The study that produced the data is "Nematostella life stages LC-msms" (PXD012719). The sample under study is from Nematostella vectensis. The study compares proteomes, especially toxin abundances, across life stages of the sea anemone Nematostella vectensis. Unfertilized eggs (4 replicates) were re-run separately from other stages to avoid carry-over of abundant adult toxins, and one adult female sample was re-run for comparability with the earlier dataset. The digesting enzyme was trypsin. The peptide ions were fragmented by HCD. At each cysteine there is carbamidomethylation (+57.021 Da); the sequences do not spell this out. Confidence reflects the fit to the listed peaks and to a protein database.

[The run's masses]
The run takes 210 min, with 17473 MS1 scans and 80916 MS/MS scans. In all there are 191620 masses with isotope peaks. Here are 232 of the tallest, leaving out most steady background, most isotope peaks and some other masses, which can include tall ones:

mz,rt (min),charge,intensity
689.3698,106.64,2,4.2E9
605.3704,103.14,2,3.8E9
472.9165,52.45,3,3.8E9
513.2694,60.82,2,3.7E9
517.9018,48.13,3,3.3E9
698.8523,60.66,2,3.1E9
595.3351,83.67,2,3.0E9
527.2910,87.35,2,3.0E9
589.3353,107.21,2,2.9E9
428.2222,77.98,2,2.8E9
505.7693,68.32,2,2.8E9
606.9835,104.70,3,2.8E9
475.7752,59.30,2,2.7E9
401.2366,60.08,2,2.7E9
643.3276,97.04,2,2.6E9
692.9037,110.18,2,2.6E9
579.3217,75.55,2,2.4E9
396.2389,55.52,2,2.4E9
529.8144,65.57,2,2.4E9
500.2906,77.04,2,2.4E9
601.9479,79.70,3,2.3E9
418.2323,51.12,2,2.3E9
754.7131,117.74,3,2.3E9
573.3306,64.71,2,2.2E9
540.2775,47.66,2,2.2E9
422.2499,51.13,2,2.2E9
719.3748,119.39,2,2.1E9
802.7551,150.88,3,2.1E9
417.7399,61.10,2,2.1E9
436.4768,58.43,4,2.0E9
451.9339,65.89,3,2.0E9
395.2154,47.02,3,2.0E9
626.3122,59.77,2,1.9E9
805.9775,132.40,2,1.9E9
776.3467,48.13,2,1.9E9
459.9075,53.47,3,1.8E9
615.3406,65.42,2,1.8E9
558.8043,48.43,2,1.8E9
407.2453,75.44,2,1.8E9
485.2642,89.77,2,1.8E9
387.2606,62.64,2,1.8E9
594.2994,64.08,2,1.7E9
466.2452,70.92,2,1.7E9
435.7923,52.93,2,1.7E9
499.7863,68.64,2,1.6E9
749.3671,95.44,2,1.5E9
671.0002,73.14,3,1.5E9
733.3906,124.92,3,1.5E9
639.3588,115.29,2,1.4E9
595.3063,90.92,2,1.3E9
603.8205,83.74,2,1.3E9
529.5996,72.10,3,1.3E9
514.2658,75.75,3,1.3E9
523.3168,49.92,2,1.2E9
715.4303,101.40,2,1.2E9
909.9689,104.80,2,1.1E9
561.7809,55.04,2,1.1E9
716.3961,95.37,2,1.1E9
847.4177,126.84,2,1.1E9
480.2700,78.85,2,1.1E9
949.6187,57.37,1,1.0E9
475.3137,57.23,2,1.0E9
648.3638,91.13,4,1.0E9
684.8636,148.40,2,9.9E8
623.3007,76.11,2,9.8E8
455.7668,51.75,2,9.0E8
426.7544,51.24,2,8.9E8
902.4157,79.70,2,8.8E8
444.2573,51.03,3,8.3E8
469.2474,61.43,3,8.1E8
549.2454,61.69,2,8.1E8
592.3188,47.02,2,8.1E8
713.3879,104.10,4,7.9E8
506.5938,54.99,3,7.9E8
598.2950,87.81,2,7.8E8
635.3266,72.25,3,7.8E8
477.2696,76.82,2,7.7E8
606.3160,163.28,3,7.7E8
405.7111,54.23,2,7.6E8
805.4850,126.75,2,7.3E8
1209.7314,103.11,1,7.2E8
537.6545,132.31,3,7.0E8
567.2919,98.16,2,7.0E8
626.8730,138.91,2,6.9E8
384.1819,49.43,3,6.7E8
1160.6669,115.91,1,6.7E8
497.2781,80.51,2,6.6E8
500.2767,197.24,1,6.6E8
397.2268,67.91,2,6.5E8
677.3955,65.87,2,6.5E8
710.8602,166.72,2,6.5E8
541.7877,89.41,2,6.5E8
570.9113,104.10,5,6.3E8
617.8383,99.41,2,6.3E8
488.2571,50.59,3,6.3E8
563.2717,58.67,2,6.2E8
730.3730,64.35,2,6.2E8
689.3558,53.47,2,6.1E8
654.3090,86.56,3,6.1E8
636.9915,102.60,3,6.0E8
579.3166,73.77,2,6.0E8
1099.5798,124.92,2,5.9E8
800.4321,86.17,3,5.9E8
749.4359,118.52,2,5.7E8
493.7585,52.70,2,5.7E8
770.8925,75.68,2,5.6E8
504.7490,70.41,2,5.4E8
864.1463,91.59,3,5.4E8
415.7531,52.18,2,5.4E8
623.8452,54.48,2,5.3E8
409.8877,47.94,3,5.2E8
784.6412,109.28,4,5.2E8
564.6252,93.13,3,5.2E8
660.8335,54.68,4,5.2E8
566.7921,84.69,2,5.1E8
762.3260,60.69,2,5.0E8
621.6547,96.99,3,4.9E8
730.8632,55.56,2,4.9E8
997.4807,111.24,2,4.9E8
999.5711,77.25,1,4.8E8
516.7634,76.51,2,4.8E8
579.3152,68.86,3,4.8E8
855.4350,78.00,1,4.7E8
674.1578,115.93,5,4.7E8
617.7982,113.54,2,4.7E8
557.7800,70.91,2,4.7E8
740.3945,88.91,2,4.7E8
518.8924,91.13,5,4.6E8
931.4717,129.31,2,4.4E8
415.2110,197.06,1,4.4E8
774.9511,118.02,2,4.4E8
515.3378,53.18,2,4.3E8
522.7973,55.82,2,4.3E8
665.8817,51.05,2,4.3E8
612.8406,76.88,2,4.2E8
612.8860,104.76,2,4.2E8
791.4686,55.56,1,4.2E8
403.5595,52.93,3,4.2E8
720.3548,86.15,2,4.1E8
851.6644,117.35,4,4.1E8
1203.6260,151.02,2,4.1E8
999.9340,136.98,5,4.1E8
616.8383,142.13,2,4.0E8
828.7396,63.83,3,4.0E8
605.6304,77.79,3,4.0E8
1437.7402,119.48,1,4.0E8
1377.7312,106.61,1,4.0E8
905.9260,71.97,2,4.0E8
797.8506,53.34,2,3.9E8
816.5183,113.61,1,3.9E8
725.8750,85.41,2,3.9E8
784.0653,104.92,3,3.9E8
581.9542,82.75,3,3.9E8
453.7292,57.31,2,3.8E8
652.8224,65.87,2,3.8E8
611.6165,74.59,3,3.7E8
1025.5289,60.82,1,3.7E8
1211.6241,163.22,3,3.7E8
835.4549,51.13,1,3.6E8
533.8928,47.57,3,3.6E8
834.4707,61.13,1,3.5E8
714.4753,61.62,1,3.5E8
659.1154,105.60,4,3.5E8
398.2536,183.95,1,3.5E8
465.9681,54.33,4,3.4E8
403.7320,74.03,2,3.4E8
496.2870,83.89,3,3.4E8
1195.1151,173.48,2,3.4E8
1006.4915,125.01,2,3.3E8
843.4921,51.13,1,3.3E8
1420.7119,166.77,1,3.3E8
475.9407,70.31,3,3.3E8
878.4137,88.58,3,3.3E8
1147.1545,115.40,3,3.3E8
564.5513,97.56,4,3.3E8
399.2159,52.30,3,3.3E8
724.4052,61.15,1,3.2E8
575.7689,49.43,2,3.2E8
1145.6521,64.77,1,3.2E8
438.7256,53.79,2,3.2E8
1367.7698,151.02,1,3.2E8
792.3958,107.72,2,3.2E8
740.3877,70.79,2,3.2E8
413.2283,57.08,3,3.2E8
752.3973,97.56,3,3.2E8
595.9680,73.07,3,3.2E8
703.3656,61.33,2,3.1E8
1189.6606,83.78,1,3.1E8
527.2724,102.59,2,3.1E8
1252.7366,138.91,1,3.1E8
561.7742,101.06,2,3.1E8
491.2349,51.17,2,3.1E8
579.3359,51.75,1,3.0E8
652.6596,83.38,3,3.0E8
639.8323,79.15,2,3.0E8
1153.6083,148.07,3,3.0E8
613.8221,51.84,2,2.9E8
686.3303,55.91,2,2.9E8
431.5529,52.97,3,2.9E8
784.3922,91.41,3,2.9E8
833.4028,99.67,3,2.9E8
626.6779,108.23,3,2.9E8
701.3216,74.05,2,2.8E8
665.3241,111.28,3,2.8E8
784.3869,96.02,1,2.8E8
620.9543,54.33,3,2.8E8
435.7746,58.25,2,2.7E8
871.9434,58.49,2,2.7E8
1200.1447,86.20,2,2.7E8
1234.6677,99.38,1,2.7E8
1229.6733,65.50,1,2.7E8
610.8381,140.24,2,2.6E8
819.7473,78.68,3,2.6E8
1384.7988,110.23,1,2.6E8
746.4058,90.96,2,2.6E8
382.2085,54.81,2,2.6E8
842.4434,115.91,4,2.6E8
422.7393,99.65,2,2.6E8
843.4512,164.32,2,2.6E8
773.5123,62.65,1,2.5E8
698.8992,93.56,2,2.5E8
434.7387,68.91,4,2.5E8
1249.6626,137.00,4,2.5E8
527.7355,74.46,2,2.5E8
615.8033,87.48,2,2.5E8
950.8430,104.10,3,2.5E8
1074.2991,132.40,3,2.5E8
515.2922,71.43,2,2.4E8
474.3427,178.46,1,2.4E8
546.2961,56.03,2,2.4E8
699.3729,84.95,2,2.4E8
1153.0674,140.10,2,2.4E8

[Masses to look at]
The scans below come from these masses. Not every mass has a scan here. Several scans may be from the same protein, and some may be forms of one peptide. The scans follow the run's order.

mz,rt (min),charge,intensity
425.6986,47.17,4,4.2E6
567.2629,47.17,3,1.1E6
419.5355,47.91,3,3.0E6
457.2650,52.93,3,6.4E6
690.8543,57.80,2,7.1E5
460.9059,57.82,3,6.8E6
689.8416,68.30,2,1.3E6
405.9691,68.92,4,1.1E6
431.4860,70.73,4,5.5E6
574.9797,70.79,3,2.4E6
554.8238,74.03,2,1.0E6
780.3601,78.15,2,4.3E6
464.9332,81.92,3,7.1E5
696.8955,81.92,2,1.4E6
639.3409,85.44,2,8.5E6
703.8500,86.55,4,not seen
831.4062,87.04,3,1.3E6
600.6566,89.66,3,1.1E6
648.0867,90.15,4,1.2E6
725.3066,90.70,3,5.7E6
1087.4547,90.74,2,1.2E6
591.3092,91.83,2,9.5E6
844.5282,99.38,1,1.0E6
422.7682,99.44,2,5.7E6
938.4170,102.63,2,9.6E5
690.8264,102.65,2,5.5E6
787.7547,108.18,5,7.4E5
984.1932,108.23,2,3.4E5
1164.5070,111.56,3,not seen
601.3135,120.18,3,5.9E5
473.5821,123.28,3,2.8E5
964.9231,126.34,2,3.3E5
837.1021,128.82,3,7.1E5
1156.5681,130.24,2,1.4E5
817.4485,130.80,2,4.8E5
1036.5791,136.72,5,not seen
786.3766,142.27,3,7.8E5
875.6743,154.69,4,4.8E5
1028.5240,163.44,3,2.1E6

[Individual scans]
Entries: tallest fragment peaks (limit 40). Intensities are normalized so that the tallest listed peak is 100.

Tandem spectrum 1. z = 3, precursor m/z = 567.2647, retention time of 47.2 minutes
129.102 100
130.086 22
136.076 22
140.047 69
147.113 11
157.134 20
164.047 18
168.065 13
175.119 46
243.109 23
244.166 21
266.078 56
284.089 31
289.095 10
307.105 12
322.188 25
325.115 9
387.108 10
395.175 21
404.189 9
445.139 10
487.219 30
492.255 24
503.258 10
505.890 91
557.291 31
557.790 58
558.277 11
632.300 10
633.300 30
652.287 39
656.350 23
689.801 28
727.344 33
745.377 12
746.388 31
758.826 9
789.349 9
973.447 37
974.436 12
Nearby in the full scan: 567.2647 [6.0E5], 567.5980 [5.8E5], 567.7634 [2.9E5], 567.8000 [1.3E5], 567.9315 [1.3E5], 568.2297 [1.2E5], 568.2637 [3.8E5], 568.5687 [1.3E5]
Proposed peptide: ALHGGQYPSHCGPYR
Match probability: 0.90
Marked peaks: y1 (175.119); y4 (492.255); y5 (652.287); y6 (789.349); y6 2+ (395.175); y8 2+ (487.219); y12 2+ (689.801); y13 3+ (505.890); b3 (322.188); b7 (727.344); b8-NH3 2+ (404.189); a2 (157.134); int. GGQ (243.109); imm(Y) (136.076)

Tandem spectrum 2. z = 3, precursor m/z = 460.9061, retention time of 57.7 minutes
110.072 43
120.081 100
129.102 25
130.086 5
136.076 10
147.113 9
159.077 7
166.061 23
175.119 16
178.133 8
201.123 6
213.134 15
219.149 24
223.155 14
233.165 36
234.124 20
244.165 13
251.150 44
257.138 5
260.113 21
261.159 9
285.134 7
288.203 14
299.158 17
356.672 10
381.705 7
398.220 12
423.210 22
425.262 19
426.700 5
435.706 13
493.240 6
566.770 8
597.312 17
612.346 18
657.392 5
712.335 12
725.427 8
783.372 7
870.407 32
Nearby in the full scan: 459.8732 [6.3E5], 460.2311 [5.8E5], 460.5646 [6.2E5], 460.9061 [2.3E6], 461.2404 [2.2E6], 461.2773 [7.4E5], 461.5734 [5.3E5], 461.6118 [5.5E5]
Proposed peptide: LHFLSADGDHLR
Match probability: 0.99
Marked peaks: y1 (175.119); y2 (288.203); y3 (425.262); y3 2+ (213.134); y5 (597.312); y5 2+ (299.158); y6 (712.335); y6 2+ (356.672); y7 (783.372); y8 (870.407); y8 2+ (435.706); y11 3+ (423.210); b2 (251.150); b3 (398.220); y8-H2O 2+ (426.700); a2 (223.155); int. SA (159.077); int. LS (201.123); int. FL-CO (233.165); int. HF-CO (257.138); int. FL (261.159); int. HF (285.134); imm(H) (110.072); imm(F) (120.081)

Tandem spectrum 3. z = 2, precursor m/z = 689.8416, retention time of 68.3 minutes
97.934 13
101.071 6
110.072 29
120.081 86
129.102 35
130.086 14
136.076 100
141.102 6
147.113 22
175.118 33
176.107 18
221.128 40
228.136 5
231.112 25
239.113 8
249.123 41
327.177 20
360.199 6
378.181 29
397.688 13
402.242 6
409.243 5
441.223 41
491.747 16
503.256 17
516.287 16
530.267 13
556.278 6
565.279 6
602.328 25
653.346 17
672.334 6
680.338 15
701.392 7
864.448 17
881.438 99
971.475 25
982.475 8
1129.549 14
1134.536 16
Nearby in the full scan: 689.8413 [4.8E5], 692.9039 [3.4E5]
Proposed peptide: FTFTPMHGVGQR isolated at M+1
Match probability: 0.99
Marked peaks: y1 (175.118); y3 (360.199); y5 (516.287); y6 (653.346); y6 2+ (327.177); y8 (881.438); y8 2+ (441.223); y9 2+ (491.747); y10 (1129.549); y10 2+ (565.279); b2 (249.123); y10-H2O 2+ (556.278); b2-H2O (231.112); b3-H2O (378.181); a2 (221.128); prec-H2O 2+ (680.338); imm(Q) (101.071); imm(H) (110.072); imm(F) (120.081)

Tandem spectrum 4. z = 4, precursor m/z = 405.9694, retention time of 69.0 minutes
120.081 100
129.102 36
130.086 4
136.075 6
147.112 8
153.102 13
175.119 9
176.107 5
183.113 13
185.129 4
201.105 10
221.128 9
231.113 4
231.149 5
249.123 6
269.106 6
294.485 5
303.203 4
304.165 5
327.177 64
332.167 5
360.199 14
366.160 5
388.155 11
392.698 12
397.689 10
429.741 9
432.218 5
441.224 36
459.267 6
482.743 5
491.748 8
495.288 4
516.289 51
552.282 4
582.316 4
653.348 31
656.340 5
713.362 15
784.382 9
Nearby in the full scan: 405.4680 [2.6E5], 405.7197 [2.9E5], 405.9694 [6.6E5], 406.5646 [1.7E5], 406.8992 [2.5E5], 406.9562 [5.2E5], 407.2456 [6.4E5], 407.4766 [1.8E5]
Proposed peptide: IKFTFTPMHGVGQR isolated at M+2
Match probability: 0.99
Marked peaks: y1 (175.119); y3 (360.199); y4 (459.267); y5 (516.289); y6 (653.348); y6 2+ (327.177); y7 (784.382); y7 2+ (392.698); y8 2+ (441.224); y8 3+ (294.485); y9 2+ (491.748); y9-H2O 2+ (482.743); int. FT-CO (221.128); int. FT-H2O (231.113); int. FT (249.123); int. MH (269.106); int. PMH (366.160); imm(F) (120.081)

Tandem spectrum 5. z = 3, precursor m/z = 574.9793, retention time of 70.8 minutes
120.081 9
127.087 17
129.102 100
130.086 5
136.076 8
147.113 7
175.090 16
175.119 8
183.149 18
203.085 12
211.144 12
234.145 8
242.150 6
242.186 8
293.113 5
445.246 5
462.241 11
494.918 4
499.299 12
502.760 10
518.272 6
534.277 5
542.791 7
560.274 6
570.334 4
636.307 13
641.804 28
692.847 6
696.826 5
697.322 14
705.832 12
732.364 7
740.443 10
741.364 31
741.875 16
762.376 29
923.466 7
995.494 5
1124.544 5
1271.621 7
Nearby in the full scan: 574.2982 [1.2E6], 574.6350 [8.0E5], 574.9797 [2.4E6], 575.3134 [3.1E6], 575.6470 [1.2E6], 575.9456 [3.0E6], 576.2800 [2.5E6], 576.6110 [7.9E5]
Proposed peptide: LKPLFESFKDFHSK
Match probability: 0.99
Marked peaks: y1 (147.113); y2 (234.145); y4 (518.272); y8 (995.494); y9 (1124.544); y10 2+ (636.307); y11 2+ (692.847); b2 (242.186); y1-H2O (129.102); y1-NH3 (130.086); y12-H2O 2+ (732.364); imm(F) (120.081)

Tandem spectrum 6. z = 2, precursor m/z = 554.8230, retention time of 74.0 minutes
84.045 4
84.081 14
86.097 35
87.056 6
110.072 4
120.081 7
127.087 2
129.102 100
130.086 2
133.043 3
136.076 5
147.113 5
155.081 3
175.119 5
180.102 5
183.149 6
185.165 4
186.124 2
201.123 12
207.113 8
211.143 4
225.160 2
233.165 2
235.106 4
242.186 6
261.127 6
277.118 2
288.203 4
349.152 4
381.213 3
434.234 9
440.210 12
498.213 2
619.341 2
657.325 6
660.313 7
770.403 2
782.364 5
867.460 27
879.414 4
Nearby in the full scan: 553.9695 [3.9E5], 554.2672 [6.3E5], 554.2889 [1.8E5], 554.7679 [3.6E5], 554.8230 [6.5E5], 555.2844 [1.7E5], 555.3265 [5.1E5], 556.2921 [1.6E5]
Compared with scan 5, this peptide measures about 614.28 Da lighter. Recurring here: scan 5's b2 and y1. Moved by the same mass: scan 5's y8 to 381.213 (y3 here).
Proposed peptide: LKPLFESFK
Match probability: 0.99
Marked peaks: y1 (147.113); y3 (381.213); y5 (657.325); y6 (770.403); y7 (867.460); y7 2+ (434.234); b2 (242.186); y1-H2O (129.102); y1-NH3 (130.086); b2-NH3 (225.160); imm(E-H2O) (84.045); imm(K-NH3) (84.081); imm(L/I) (86.097); imm(F) (120.081)

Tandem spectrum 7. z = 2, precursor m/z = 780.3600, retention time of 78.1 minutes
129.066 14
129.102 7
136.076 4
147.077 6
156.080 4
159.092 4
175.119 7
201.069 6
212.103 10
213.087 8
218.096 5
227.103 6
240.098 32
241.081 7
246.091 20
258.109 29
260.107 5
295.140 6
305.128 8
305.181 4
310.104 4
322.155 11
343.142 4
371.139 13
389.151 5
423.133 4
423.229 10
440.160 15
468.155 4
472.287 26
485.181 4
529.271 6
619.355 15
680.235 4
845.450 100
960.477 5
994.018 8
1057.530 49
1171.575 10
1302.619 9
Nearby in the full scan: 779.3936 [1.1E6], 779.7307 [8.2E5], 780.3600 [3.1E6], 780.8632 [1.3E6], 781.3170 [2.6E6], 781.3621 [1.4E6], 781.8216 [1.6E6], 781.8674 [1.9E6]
Proposed peptide: EQMNPDPEFPTVR
Match probability: 0.99
Marked peaks: y1 (175.119); y4 (472.287); y5 (619.355); y7 (845.450); y7 2+ (423.229); y8 (960.477); y9 (1057.530); y9 2+ (529.271); y10 (1171.575); y11 (1302.619); b2 (258.109); b3 (389.151); b2-H2O (240.098); b2-NH3 (241.081); b3-H2O (371.139); b4-H2O (485.181); int. NP (212.103); int. PD (213.087); int. MN-CO (218.096); int. PE (227.103); int. MN (246.091); int. QM (260.107); int. MNP (343.142)

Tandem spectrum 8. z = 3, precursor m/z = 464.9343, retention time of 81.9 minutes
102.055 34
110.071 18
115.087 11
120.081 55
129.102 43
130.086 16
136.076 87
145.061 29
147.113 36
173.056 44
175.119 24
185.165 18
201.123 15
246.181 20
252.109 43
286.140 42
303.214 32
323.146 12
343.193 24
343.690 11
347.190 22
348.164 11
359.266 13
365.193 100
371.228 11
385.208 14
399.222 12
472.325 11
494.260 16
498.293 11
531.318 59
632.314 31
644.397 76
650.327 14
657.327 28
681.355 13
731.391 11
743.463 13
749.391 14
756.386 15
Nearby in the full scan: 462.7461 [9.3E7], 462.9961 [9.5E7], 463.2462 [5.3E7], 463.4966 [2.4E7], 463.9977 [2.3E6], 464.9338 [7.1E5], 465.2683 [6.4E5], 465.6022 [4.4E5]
Proposed peptide: NHLPSTVLGDLVK
Match probability: 0.99
Marked peaks: y1 (147.113); y2 (246.181); y3 (359.266); y5 (531.318); y6 (644.397); y7 (743.463); b2 (252.109); b3 (365.193); b6 (650.327); b7 (749.391); y1-H2O (129.102); y1-NH3 (130.086); b3-NH3 (348.164); b6-H2O (632.314); int. GD-CO (145.061); int. GD (173.056); int. TV (201.123); int. PST (286.140); int. TVLG (371.228); int. PSTV (385.208); int. LPST (399.222); int. PSTVL (498.293); imm(H) (110.071)

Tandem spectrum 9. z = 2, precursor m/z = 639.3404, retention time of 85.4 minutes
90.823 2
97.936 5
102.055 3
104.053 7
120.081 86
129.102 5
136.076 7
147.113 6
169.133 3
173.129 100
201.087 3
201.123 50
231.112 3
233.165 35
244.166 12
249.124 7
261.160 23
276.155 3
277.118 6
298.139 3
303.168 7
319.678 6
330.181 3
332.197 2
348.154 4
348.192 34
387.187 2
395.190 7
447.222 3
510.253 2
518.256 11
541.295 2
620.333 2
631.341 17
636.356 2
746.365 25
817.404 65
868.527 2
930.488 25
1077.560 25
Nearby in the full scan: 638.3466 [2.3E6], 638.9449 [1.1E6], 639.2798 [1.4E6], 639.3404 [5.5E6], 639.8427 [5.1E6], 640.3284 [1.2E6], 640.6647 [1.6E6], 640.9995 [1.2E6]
Proposed peptide: SIFLADINQEK
Match probability: 0.99
Marked peaks: y1 (147.113); y2 (276.155); y4 (518.256); y5 (631.341); y6 (746.365); y7 (817.404); y8 (930.488); y9 (1077.560); b2 (201.123); b3 (348.192); y1-H2O (129.102); y3-NH3 (387.187); b3-H2O (330.181); a2 (173.129); int. IF-CO (233.165); int. IF (261.160); int. FLA (332.197); int. FLAD (447.222); imm(E) (102.055); imm(F) (120.081)

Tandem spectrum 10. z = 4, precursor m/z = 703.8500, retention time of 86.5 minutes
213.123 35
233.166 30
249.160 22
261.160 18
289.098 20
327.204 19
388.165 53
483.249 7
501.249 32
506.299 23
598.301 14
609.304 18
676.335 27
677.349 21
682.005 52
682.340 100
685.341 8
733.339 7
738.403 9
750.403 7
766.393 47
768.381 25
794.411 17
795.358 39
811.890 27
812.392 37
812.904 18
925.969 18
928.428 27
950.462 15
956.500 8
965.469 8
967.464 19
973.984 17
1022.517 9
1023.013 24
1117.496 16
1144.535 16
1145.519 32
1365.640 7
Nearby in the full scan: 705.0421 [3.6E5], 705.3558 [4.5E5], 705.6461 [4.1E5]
Proposed peptide: CQVLPPAPPSN[Deamidated]IAVDATQCLAAHNHK isolated at M+2
Match probability: 0.45
Next best: CQVLPPAPPSNIAVDATQCLAAHNHK isolated at M+3 (prob. 0.45)
Marked peaks for the first candidate: y6 (677.349); y8 (950.462); y12 (1365.640); y14 2+ (768.381); y19 2+ (1023.013); y19 3+ (682.340); b2 (289.098); b3 (388.165); b4 (501.249); b5 (598.301); b7 (766.393); y18-H2O 2+ (965.469); b11-H2O (1144.535); b11-NH3 (1145.519); a7 (738.403)

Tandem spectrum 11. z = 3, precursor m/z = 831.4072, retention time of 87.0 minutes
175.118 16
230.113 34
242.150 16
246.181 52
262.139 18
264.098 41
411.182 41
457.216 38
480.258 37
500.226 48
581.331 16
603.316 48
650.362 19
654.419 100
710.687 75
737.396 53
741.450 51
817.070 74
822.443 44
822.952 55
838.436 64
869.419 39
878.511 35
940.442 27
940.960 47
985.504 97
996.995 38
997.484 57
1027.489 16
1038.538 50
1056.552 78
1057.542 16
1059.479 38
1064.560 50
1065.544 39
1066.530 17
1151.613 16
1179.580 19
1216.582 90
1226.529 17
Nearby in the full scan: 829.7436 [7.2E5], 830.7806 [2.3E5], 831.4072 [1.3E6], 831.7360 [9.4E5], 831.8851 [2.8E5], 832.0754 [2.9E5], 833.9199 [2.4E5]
Proposed peptide: [Carbamyl]-YGVHISNNSYYLCHSPPTIVK
Match probability: 0.85
Next best: none of these (prob. 0.15)
Marked peaks: y2 (246.181); y6 (654.419); y7 (741.450); y8 (878.511); y9 (1038.538); y10 (1151.613); y17 2+ (996.995); y18 3+ (710.687); b2 (264.098); b4 (500.226); int. LCH (411.182)

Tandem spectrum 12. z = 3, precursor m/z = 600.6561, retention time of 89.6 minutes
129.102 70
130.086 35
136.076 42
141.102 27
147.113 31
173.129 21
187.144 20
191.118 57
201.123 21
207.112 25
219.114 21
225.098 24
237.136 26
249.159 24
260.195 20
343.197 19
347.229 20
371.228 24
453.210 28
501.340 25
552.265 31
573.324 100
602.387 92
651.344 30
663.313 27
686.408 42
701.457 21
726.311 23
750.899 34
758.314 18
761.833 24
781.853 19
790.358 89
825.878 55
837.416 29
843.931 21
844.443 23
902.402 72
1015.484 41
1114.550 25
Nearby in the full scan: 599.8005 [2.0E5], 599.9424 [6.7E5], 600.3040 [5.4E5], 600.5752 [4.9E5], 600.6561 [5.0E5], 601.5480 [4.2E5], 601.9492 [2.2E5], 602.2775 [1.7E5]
Proposed peptide: IWSRDEDIVLPESLK
Match probability: 0.99
Marked peaks: y1 (147.113); y2 (260.195); y3 (347.229); y5 (573.324); y6 (686.408); y13 2+ (750.899); y14 2+ (843.931); b7 (902.402); b8 (1015.484); b9 (1114.550); y1-H2O (129.102); y1-NH3 (130.086)
Apparently also in the isolation window: SEVHVVSTPTKDAAEFVTIQLK (4+), giving b4 (453.210); y4 (501.340); y5 (602.387); b6 (651.344); y6 (701.457)

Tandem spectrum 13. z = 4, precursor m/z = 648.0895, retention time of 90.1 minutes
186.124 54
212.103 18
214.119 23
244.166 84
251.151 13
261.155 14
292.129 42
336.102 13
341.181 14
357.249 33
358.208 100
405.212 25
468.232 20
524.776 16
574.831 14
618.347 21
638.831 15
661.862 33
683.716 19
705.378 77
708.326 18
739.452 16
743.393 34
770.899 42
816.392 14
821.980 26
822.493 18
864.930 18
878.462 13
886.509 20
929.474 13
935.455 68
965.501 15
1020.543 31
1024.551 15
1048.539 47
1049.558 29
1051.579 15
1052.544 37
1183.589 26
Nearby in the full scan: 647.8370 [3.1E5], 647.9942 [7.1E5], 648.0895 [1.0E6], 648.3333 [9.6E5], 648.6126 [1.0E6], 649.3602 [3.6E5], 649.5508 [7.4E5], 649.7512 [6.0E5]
Proposed peptide: FRPCFLGGIMSSSGNRPPGLVPNK isolated at M+1
Match probability: 0.90
Marked peaks: y2 (261.155); y3 (358.208); y11 2+ (574.831); y12 2+ (618.347); y13 2+ (661.862); y14 2+ (705.378); y15 2+ (770.899); b5 (708.326); b8 (935.455); b8 2+ (468.232); b9 (1048.539); b9 2+ (524.776); y3-NH3 (341.181); a9 (1020.543); int. PN (212.103)

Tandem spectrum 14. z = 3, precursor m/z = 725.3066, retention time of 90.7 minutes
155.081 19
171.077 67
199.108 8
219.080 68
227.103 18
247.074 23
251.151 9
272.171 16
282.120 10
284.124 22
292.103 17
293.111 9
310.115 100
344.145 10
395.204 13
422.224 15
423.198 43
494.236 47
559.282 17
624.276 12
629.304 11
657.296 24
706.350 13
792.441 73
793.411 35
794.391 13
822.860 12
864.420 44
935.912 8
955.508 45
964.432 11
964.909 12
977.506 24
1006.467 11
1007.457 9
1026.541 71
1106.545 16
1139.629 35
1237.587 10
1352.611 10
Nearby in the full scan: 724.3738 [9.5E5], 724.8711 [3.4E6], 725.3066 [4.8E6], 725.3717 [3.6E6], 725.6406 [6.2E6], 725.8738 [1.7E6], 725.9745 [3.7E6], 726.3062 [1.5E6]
Proposed peptide: DMGPEYEDMELASFHSTSK
Match probability: 0.99
Marked peaks: y4 (422.224); y5 (559.282); y6 (706.350); y8 (864.420); y9 (977.506); y10 (1106.545); y11 (1237.587); y12 (1352.611); y14 2+ (822.860); y16 2+ (935.912); y16 3+ (624.276); b2 (247.074); a2 (219.080); int. GPE (284.124)

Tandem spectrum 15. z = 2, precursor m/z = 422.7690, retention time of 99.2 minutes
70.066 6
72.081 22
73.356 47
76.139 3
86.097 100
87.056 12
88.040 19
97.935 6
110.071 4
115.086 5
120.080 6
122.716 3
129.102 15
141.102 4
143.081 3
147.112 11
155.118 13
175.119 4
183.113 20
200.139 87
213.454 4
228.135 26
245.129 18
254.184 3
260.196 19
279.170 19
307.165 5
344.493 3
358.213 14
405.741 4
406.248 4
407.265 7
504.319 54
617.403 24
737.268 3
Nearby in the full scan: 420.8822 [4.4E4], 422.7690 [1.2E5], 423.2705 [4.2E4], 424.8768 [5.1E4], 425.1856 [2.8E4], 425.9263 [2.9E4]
Proposed peptide: NIIPFLK
Match probability: 0.98
Marked peaks: y1 (147.112); y2 (260.196); y3 (407.265); y4 (504.319); y5 (617.403); b2 (228.135); y1-H2O (129.102); a1 (87.056); a2 (200.139); int. PF (245.129); int. IPF (358.213); imm(P) (70.066); imm(L/I) (86.097); imm(F) (120.080)

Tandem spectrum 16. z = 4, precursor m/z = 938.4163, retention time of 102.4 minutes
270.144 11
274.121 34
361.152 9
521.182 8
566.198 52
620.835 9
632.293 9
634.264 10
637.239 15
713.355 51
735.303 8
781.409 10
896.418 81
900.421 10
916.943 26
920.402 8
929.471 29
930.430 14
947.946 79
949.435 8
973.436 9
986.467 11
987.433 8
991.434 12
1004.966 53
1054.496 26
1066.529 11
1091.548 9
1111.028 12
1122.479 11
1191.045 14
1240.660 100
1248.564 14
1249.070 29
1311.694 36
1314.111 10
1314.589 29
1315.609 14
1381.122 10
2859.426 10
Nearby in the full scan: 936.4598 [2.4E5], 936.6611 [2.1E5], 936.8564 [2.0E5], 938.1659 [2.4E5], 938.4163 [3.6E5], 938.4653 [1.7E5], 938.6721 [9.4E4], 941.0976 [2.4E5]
Proposed peptide: LCSCITGQAMMDCLVNPPRPGDESYDEFTKEK isolated at M+2
Match probability: 0.99
Marked peaks: y6 (781.409); y7 (896.418); y16 2+ (947.946); y16 3+ (632.293); y17 2+ (1004.966); y18 2+ (1054.496); y19 2+ (1111.028); y20 2+ (1191.045); y21 2+ (1248.564); y22 2+ (1314.111); b2 (274.121); b3 (361.152); b4 (521.182); b5 (634.264); b6 (735.303); b8 (920.402); b9 (991.434); b10 (1122.479); b9-H2O (973.436); y21 2+ isotope (1249.070)

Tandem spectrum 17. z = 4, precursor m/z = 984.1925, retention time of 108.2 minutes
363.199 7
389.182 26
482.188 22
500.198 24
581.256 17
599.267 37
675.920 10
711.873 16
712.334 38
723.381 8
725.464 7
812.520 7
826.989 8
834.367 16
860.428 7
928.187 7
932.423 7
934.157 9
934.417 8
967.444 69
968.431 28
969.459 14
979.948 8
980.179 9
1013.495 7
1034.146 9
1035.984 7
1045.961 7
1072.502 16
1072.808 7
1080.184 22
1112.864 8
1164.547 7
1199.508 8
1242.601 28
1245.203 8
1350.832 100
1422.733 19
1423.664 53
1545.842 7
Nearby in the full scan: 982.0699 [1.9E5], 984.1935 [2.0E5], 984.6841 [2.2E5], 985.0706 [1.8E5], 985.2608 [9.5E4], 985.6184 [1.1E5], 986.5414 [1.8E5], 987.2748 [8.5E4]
Proposed peptide: TVCTKEDPFECTHWAGLGFCLPSSEYHNFVTSR isolated at M+1
Match probability: 0.60
Next best: none of these (prob. 0.40)
Marked peaks: y3 (363.199); y6 (723.381); y12 (1423.664); y12 2+ (712.334); y18 2+ (1035.984); y20 2+ (1164.547); b7 (834.367)

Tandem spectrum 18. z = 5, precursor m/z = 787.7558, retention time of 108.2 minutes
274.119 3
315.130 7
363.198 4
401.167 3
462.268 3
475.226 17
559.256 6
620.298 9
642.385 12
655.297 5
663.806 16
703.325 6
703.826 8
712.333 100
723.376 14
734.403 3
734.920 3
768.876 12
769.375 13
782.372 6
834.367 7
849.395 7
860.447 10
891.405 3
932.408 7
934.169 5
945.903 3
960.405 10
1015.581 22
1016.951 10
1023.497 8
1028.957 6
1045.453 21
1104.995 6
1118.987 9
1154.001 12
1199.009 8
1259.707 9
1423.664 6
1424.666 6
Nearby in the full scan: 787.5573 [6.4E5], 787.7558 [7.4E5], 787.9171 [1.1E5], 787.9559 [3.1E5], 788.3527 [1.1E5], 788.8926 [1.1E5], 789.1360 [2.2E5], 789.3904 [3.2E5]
Proposed peptide: TVCTKEDPFECTHWAGLGFCLPSSEYHNFVTSR isolated at M+2
Match probability: 0.90
Marked peaks: y3 (363.198); y4 (462.268); y6 (723.376); y7 (860.447); y8 (1023.497); y10 2+ (620.298); y11 2+ (663.806); y12 (1423.664); y12 2+ (712.333); y12 3+ (475.226); y13 2+ (768.876); b7 (834.367); b16 2+ (960.405); b17 2+ (1016.951); b18 2+ (1045.453); b19 2+ (1118.987); b20 2+ (1199.009); y11-NH3 2+ (655.297); y12-H2O 2+ (703.325); y12-NH3 2+ (703.826); int. PSSE (401.167); y13 2+ isotope (769.375); y12 isotope (1424.666)

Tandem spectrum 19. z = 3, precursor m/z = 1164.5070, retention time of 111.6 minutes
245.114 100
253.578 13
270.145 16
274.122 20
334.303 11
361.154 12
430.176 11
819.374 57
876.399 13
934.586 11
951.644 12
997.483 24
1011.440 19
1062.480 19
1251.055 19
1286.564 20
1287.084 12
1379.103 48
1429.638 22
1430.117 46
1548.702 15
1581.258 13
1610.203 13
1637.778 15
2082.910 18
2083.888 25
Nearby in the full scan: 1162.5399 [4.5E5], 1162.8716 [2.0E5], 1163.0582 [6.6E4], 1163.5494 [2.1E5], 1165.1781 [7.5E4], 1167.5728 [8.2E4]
Proposed peptide: LCSCITGQAMMDCLVNPPRPGDESYDEFTK
Match probability: 0.90
Marked peaks: y14 2+ (819.374); y15 2+ (876.399); y18 2+ (1062.480); y21 2+ (1251.055); y22 2+ (1286.564); y24 2+ (1379.103); y25 2+ (1429.638); b2 (274.122); b3 (361.154)

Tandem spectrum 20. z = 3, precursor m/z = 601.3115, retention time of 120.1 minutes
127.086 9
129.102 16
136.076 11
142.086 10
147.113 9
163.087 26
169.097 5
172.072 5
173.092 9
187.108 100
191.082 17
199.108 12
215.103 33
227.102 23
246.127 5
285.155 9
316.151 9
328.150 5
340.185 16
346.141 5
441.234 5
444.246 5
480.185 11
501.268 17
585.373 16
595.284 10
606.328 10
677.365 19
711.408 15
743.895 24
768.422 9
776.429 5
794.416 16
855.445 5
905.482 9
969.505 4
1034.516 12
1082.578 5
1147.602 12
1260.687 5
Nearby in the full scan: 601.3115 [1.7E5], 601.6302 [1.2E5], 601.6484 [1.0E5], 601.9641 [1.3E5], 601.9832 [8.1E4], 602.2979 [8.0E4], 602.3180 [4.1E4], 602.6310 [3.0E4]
Proposed peptide: DVTPEILEEVAAEMKK
Match probability: 0.99
Marked peaks: y1 (147.113); y5 (606.328); y6 (677.365); y7 (776.429); y8 (905.482); y9 (1034.516); y10 (1147.602); y11 (1260.687); y13 2+ (743.895); y14 2+ (794.416); b2 (215.103); b3 (316.151); y1-H2O (129.102); a2 (187.108); int. TP (199.108); int. PE (227.102); int. TPE (328.150); int. PEI (340.185); int. TPEI (441.234)

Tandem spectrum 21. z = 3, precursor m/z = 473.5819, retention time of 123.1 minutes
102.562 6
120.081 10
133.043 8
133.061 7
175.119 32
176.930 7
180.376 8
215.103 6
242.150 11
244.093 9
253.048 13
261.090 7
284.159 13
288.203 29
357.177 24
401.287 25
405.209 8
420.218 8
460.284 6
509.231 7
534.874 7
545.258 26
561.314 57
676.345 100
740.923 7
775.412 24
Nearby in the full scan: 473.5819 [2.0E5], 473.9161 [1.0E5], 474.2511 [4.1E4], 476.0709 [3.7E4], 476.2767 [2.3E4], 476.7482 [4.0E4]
Proposed peptide: STLQDVVDCIIR
Match probability: 0.99
Marked peaks: y1 (175.119); y2 (288.203); y3 (401.287); y4 (561.314); y5 (676.345); y6 (775.412); b5 (545.258); b3-H2O (284.159); int. DV (215.103); int. LQ (242.150); int. QD (244.093); int. LQD (357.177); imm(C(cam)) (133.043)

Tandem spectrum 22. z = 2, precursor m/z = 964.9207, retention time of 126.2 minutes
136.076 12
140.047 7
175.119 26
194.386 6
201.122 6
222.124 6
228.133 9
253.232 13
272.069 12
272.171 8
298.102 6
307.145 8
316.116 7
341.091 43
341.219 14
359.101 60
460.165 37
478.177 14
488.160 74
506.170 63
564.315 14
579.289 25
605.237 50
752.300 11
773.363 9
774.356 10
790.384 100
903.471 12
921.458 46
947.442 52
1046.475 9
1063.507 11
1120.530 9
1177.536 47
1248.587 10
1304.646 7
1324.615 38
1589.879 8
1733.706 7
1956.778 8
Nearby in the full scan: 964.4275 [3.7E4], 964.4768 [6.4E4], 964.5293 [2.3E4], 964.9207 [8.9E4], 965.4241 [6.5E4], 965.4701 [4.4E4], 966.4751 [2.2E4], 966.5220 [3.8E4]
Proposed peptide: CQ[Ammonia-loss]SFVFGGCLPNGNNFK
Match probability: 0.75
Next best: none of these (prob. 0.25)
Marked peaks: y5 (579.289); y7 (790.384); y8 (903.471); y9 (1063.507); y10 (1120.530); y11 (1177.536); y12 (1324.615); b2 (272.069); b3 (359.101); b4 (506.170); b5 (605.237); b6 (752.300); y7-NH3 (773.363); y9-NH3 (1046.475); b3-H2O (341.091); b4-H2O (488.160); a4 (478.177)

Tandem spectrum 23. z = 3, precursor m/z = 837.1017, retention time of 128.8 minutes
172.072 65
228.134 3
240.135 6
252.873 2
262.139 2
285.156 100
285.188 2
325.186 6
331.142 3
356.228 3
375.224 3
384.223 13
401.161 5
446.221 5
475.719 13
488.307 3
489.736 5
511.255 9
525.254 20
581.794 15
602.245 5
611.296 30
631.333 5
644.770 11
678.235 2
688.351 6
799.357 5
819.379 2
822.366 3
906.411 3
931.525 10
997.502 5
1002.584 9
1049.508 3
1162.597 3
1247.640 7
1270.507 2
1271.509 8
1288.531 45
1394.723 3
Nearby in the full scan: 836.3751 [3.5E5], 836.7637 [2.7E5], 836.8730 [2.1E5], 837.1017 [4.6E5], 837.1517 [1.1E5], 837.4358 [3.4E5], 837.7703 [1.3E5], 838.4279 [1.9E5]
Proposed peptide: LNLNNHKDVTPEILEEVAAEMK isolated at M+2
Match probability: 0.35
Next best: none of these (prob. 0.65)
Marked peaks: y8 (906.411); y11 2+ (631.333); b2 (228.134); b12 2+ (688.351)

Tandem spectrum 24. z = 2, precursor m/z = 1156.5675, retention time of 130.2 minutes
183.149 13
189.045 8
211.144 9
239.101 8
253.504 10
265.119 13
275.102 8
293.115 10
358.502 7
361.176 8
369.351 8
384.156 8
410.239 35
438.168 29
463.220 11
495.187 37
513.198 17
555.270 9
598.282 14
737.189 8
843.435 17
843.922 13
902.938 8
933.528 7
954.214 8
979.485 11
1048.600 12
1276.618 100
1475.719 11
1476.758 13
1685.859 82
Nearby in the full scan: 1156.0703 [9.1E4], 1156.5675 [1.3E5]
Proposed peptide: EYYGIPIAQPSNPVEVMFEK isolated at M+1
Match probability: 0.90
Marked peaks: y11 (1276.618); y13 (1475.719); y15 (1685.859); y15 2+ (843.435); b2 (293.115); b4 (513.198); b2-H2O (275.102); b3-H2O (438.168); b4-H2O (495.187); a2 (265.119); int. IP-CO (183.149); int. IP (211.144); int. YYG (384.156); int. PIAQ (410.239)

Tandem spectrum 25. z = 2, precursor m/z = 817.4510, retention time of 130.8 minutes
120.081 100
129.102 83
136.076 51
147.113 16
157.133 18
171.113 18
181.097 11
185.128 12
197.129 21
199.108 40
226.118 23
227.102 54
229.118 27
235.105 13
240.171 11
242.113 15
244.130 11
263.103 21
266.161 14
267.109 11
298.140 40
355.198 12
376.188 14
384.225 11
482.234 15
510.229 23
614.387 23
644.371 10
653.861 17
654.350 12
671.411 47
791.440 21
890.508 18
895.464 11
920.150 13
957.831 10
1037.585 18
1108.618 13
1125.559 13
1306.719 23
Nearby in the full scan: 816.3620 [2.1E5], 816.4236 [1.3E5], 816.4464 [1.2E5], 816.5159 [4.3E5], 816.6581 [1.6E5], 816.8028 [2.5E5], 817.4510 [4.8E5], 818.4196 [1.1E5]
Proposed peptide: IDVPTAFVFEGVALR
Match probability: 0.99
Marked peaks: y6 (644.371); y7 (791.440); y8 (890.508); y9 (1037.585); y10 (1108.618); y12 (1306.719); y12 2+ (653.861); b2 (229.118); int. VFE (376.188); imm(F) (120.081)

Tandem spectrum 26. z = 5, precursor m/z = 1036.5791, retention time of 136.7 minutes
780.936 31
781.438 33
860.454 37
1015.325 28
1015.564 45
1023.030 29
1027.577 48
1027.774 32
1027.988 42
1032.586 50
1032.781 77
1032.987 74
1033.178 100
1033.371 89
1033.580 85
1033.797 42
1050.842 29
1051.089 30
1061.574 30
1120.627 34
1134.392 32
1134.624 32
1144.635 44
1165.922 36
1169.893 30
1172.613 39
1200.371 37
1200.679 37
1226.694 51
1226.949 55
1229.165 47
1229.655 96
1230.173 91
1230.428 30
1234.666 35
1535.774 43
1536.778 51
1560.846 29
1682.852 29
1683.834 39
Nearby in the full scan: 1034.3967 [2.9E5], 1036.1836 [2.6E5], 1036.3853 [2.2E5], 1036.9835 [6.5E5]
Proposed peptide: unknown

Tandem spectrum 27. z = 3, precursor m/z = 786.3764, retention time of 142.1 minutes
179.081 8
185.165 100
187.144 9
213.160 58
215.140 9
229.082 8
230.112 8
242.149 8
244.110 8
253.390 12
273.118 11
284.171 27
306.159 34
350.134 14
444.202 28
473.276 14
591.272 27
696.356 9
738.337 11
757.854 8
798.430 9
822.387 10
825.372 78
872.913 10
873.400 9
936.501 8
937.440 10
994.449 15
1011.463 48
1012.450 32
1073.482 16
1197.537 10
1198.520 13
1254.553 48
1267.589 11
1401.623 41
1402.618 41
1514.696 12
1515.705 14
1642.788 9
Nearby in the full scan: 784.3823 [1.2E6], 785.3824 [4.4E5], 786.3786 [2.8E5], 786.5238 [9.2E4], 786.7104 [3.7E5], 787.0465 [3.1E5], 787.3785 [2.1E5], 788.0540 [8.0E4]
Proposed peptide: VLTGNETGALFGWWSFFCHK
Match probability: 0.99
Marked peaks: y2 (284.171); y3 (444.202); y4 (591.272); y5 (738.337); y6 (825.372); y7 (1011.463); y8 (1197.537); y9 (1254.553); y10 (1401.623); y11 (1514.696); y11 2+ (757.854); y13 (1642.788); b2 (213.160); b14-NH3 (1515.705); a2 (185.165); int. LT-CO (187.144); int. LT (215.140); int. TGA (230.112); int. GAL (242.149); int. GW (244.110); int. TGN (273.118); y10 isotope (1402.618)

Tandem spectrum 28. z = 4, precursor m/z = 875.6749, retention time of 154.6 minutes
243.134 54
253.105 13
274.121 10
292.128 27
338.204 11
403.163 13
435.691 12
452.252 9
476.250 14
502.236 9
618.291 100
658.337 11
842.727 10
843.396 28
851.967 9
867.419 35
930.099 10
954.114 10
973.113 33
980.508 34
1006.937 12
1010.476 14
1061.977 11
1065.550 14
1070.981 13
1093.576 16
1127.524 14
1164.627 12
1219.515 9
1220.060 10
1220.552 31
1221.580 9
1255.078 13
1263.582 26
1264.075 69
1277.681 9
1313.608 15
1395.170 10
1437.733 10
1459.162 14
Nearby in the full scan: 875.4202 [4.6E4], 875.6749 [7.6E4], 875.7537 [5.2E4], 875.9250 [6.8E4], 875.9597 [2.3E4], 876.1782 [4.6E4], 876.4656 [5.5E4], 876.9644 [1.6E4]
Proposed peptide: ELLNIGAYVSWIQDHLVQ[Deamidated]AEYWHDPMNEK
Match probability: 0.60
Next best: ELLNIGAYVSWIQ[Deamidated]DHLVQAEYWHDPMNEK (prob. 0.20); none of these (prob. 0.20)
Marked peaks for the first candidate: y5 (618.291); y7 2+ (435.691); y9 (1219.515); y16 2+ (1006.937); y17 2+ (1070.981); y18 2+ (1127.524); y19 2+ (1220.552); y20 2+ (1264.075); y21 2+ (1313.608); y23 3+ (954.114); y24 2+ (1459.162); y24 3+ (973.113); b2 (243.134); y17-H2O 2+ (1061.977); y20-H2O 2+ (1255.078); b3-H2O (338.204); b4-H2O (452.252); int. GAY (292.128)

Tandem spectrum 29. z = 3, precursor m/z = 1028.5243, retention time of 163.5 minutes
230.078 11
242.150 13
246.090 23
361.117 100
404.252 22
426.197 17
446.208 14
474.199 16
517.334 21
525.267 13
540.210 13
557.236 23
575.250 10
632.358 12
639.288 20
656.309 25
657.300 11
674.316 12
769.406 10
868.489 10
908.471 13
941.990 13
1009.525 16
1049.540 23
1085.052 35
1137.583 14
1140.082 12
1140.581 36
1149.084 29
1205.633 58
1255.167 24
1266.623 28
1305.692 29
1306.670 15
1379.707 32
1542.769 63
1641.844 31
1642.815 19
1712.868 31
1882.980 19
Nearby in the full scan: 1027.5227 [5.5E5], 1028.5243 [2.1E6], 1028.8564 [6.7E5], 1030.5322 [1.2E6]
Proposed peptide: MNDLTVIQASQGLAVYLEQTFEDIKEK
Match probability: 0.99
Marked peaks: y3 (404.252); y4 (517.334); y5 (632.358); y7 (908.471); y8 (1009.525); y9 (1137.583); y10 (1266.623); y11 (1379.707); y12 (1542.769); y13 (1641.844); y14 (1712.868); y16 (1882.980); y16 2+ (941.990); y18 2+ (1049.540); y19 2+ (1085.052); y20 2+ (1149.084); y21 2+ (1205.633); y22 2+ (1255.167); y23 2+ (1305.692); b2 (246.090); b3 (361.117); b4 (474.199); b5 (575.250); b6 (674.316); y20-H2O 2+ (1140.082); y20-NH3 2+ (1140.581); b5-H2O (557.236); b6-H2O (656.309); b6-NH3 (657.300); b7-H2O (769.406); a4 (446.208); int. ND (230.078); int. IQ (242.150)

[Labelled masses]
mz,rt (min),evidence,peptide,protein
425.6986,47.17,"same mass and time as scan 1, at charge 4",ALHGGQYPSHCGPYR,Phosphoglucomutase-2 (A7RVP4)
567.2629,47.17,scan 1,ALHGGQYPSHCGPYR,Phosphoglucomutase-2 (A7RVP4)
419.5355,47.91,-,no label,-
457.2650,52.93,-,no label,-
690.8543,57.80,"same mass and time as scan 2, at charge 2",LHFLSADGDHLR,Palmitoyl-protein thioesterase 1 (A7S9F2)
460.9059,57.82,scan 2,LHFLSADGDHLR,Palmitoyl-protein thioesterase 1 (A7S9F2)
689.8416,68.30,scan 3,FTFTPMHGVGQR isolated at M+1,Phosphoglucomutase-2 (A7RVP4)
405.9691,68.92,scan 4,IKFTFTPMHGVGQR isolated at M+2,Phosphoglucomutase-2 (A7RVP4)
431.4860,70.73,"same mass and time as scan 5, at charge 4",LKPLFESFKDFHSK,alanine transaminase (A7T0S1)
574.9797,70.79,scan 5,LKPLFESFKDFHSK,alanine transaminase (A7T0S1)
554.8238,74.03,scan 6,LKPLFESFK,alanine transaminase (A7T0S1)
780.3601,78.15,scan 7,EQMNPDPEFPTVR,Phosphoglucomutase-2 (A7RVP4)
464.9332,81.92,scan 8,NHLPSTVLGDLVK,Poly(A)-specific ribonuclease RNA-binding domain-containing protein (A7S1J3)
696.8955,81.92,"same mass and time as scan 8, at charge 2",NHLPSTVLGDLVK,Poly(A)-specific ribonuclease RNA-binding domain-containing protein (A7S1J3)
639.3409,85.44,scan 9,SIFLADINQEK,Palmitoyl-protein thioesterase 1 (A7S9F2)
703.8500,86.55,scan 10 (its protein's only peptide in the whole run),CQVLPPAPPSN[Deamidated]IAVDATQCLAAHNHK isolated at M+2 (uncertain),ShKT domain-containing protein (A7RUQ3) (rests on one peptide)
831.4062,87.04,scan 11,[Carbamyl]-YGVHISNNSYYLCHSPPTIVK,Phosphoglucomutase-2 (A7RVP4)
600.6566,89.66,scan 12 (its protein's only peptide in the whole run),IWSRDEDIVLPESLK,Glutathione S-transferase kappa (A7SFL2) (rests on one peptide)
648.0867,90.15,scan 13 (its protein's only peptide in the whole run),FRPCFLGGIMSSSGNRPPGLVPNK isolated at M+1,Glutathione S-transferase kappa (A7SFL2) (rests on one peptide)
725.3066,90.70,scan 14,DMGPEYEDMELASFHSTSK,alanine transaminase (A7T0S1)
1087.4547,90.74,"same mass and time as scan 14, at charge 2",DMGPEYEDMELASFHSTSK,alanine transaminase (A7T0S1)
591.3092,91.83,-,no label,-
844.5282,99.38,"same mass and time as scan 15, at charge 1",NIIPFLK,Palmitoyl-protein thioesterase 1 (A7S9F2)
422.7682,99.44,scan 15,NIIPFLK,Palmitoyl-protein thioesterase 1 (A7S9F2)
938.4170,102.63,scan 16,LCSCITGQAMMDCLVNPPRPGDESYDEFTKEK isolated at M+2,alanine transaminase (A7T0S1)
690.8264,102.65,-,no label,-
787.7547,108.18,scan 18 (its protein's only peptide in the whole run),TVCTKEDPFECTHWAGLGFCLPSSEYHNFVTSR isolated at M+2,ShKT domain-containing protein (A7RUQ3) (rests on one peptide)
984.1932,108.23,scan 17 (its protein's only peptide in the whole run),TVCTKEDPFECTHWAGLGFCLPSSEYHNFVTSR isolated at M+1 (uncertain),"ShKT domain-containing protein (A7RUQ3), if the peptide is right (rests on one peptide)"
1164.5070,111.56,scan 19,LCSCITGQAMMDCLVNPPRPGDESYDEFTK,alanine transaminase (A7T0S1)
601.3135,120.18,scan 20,DVTPEILEEVAAEMKK,Tropomodulin (A7S397)
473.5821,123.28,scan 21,STLQDVVDCIIR,Phosphoglucomutase-2 (A7RVP4)
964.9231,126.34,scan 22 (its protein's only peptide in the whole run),CQ[Ammonia-loss]SFVFGGCLPNGNNFK (uncertain),"BPTI/Kunitz inhibitor domain-containing protein (A7SDB9), if the peptide is right (rests on one peptide)"
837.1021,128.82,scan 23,LNLNNHKDVTPEILEEVAAEMK isolated at M+2 (only a guess),"Tropomodulin (A7S397), if the peptide is right"
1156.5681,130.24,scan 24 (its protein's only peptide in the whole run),EYYGIPIAQPSNPVEVMFEK isolated at M+1,Glutathione S-transferase kappa (A7SFL2) (rests on one peptide)
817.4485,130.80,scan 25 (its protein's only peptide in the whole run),IDVPTAFVFEGVALR,Sulfatase N-terminal domain-containing protein (A7SUA5) (rests on one peptide)
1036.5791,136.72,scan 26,no label,-
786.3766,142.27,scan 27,VLTGNETGALFGWWSFFCHK,Phosphoglucomutase-2 (A7RVP4)
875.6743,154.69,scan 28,ELLNIGAYVSWIQDHLVQ[Deamidated]AEYWHDPMNEK (uncertain),"Palmitoyl-protein thioesterase 1 (A7S9F2), if the peptide is right"
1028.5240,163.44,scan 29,MNDLTVIQASQGLAVYLEQTFEDIKEK,Phosphoglucomutase-2 (A7RVP4)

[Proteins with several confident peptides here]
- Scans 1, 3, 4, 7, 11, 21, 27 and 29: 8 peptides of Phosphoglucomutase-2 (NEMVEDRAFT_v1g163252, A7RVP4). These scans cover residues 75-101, 244-257, 276-288, 337-356, 468-488, 495-509 and 582-593 of its 612 residues.
- Scans 2, 9 and 15: 3 peptides of Palmitoyl-protein thioesterase 1 (NEMVEDRAFT_v1g187212, A7S9F2). These scans cover residues 159-169, 240-251 and 260-266 of its 266 residues. Scan 28 may belong here too.
- Scans 5, 6, 14, 16 and 19: 5 peptides of alanine transaminase (NEMVEDRAFT_v1g236165, A7T0S1). These scans cover residues 295-313, 347-378 and 476-489 of its 496 residues.
- Scans 10 and 18: 2 peptides of ShKT domain-containing protein (NEMVEDRAFT_v1g240821, A7RUQ3). These scans cover residues 31-63 and 71-96 of its 240 residues. Scan 17 may belong here too.
- Scans 12, 13 and 24: 3 peptides of Glutathione S-transferase kappa (NEMVEDRAFT_v1g244928, A7SFL2). These scans cover residues 39-62, 75-94 and 125-139 of its 238 residues.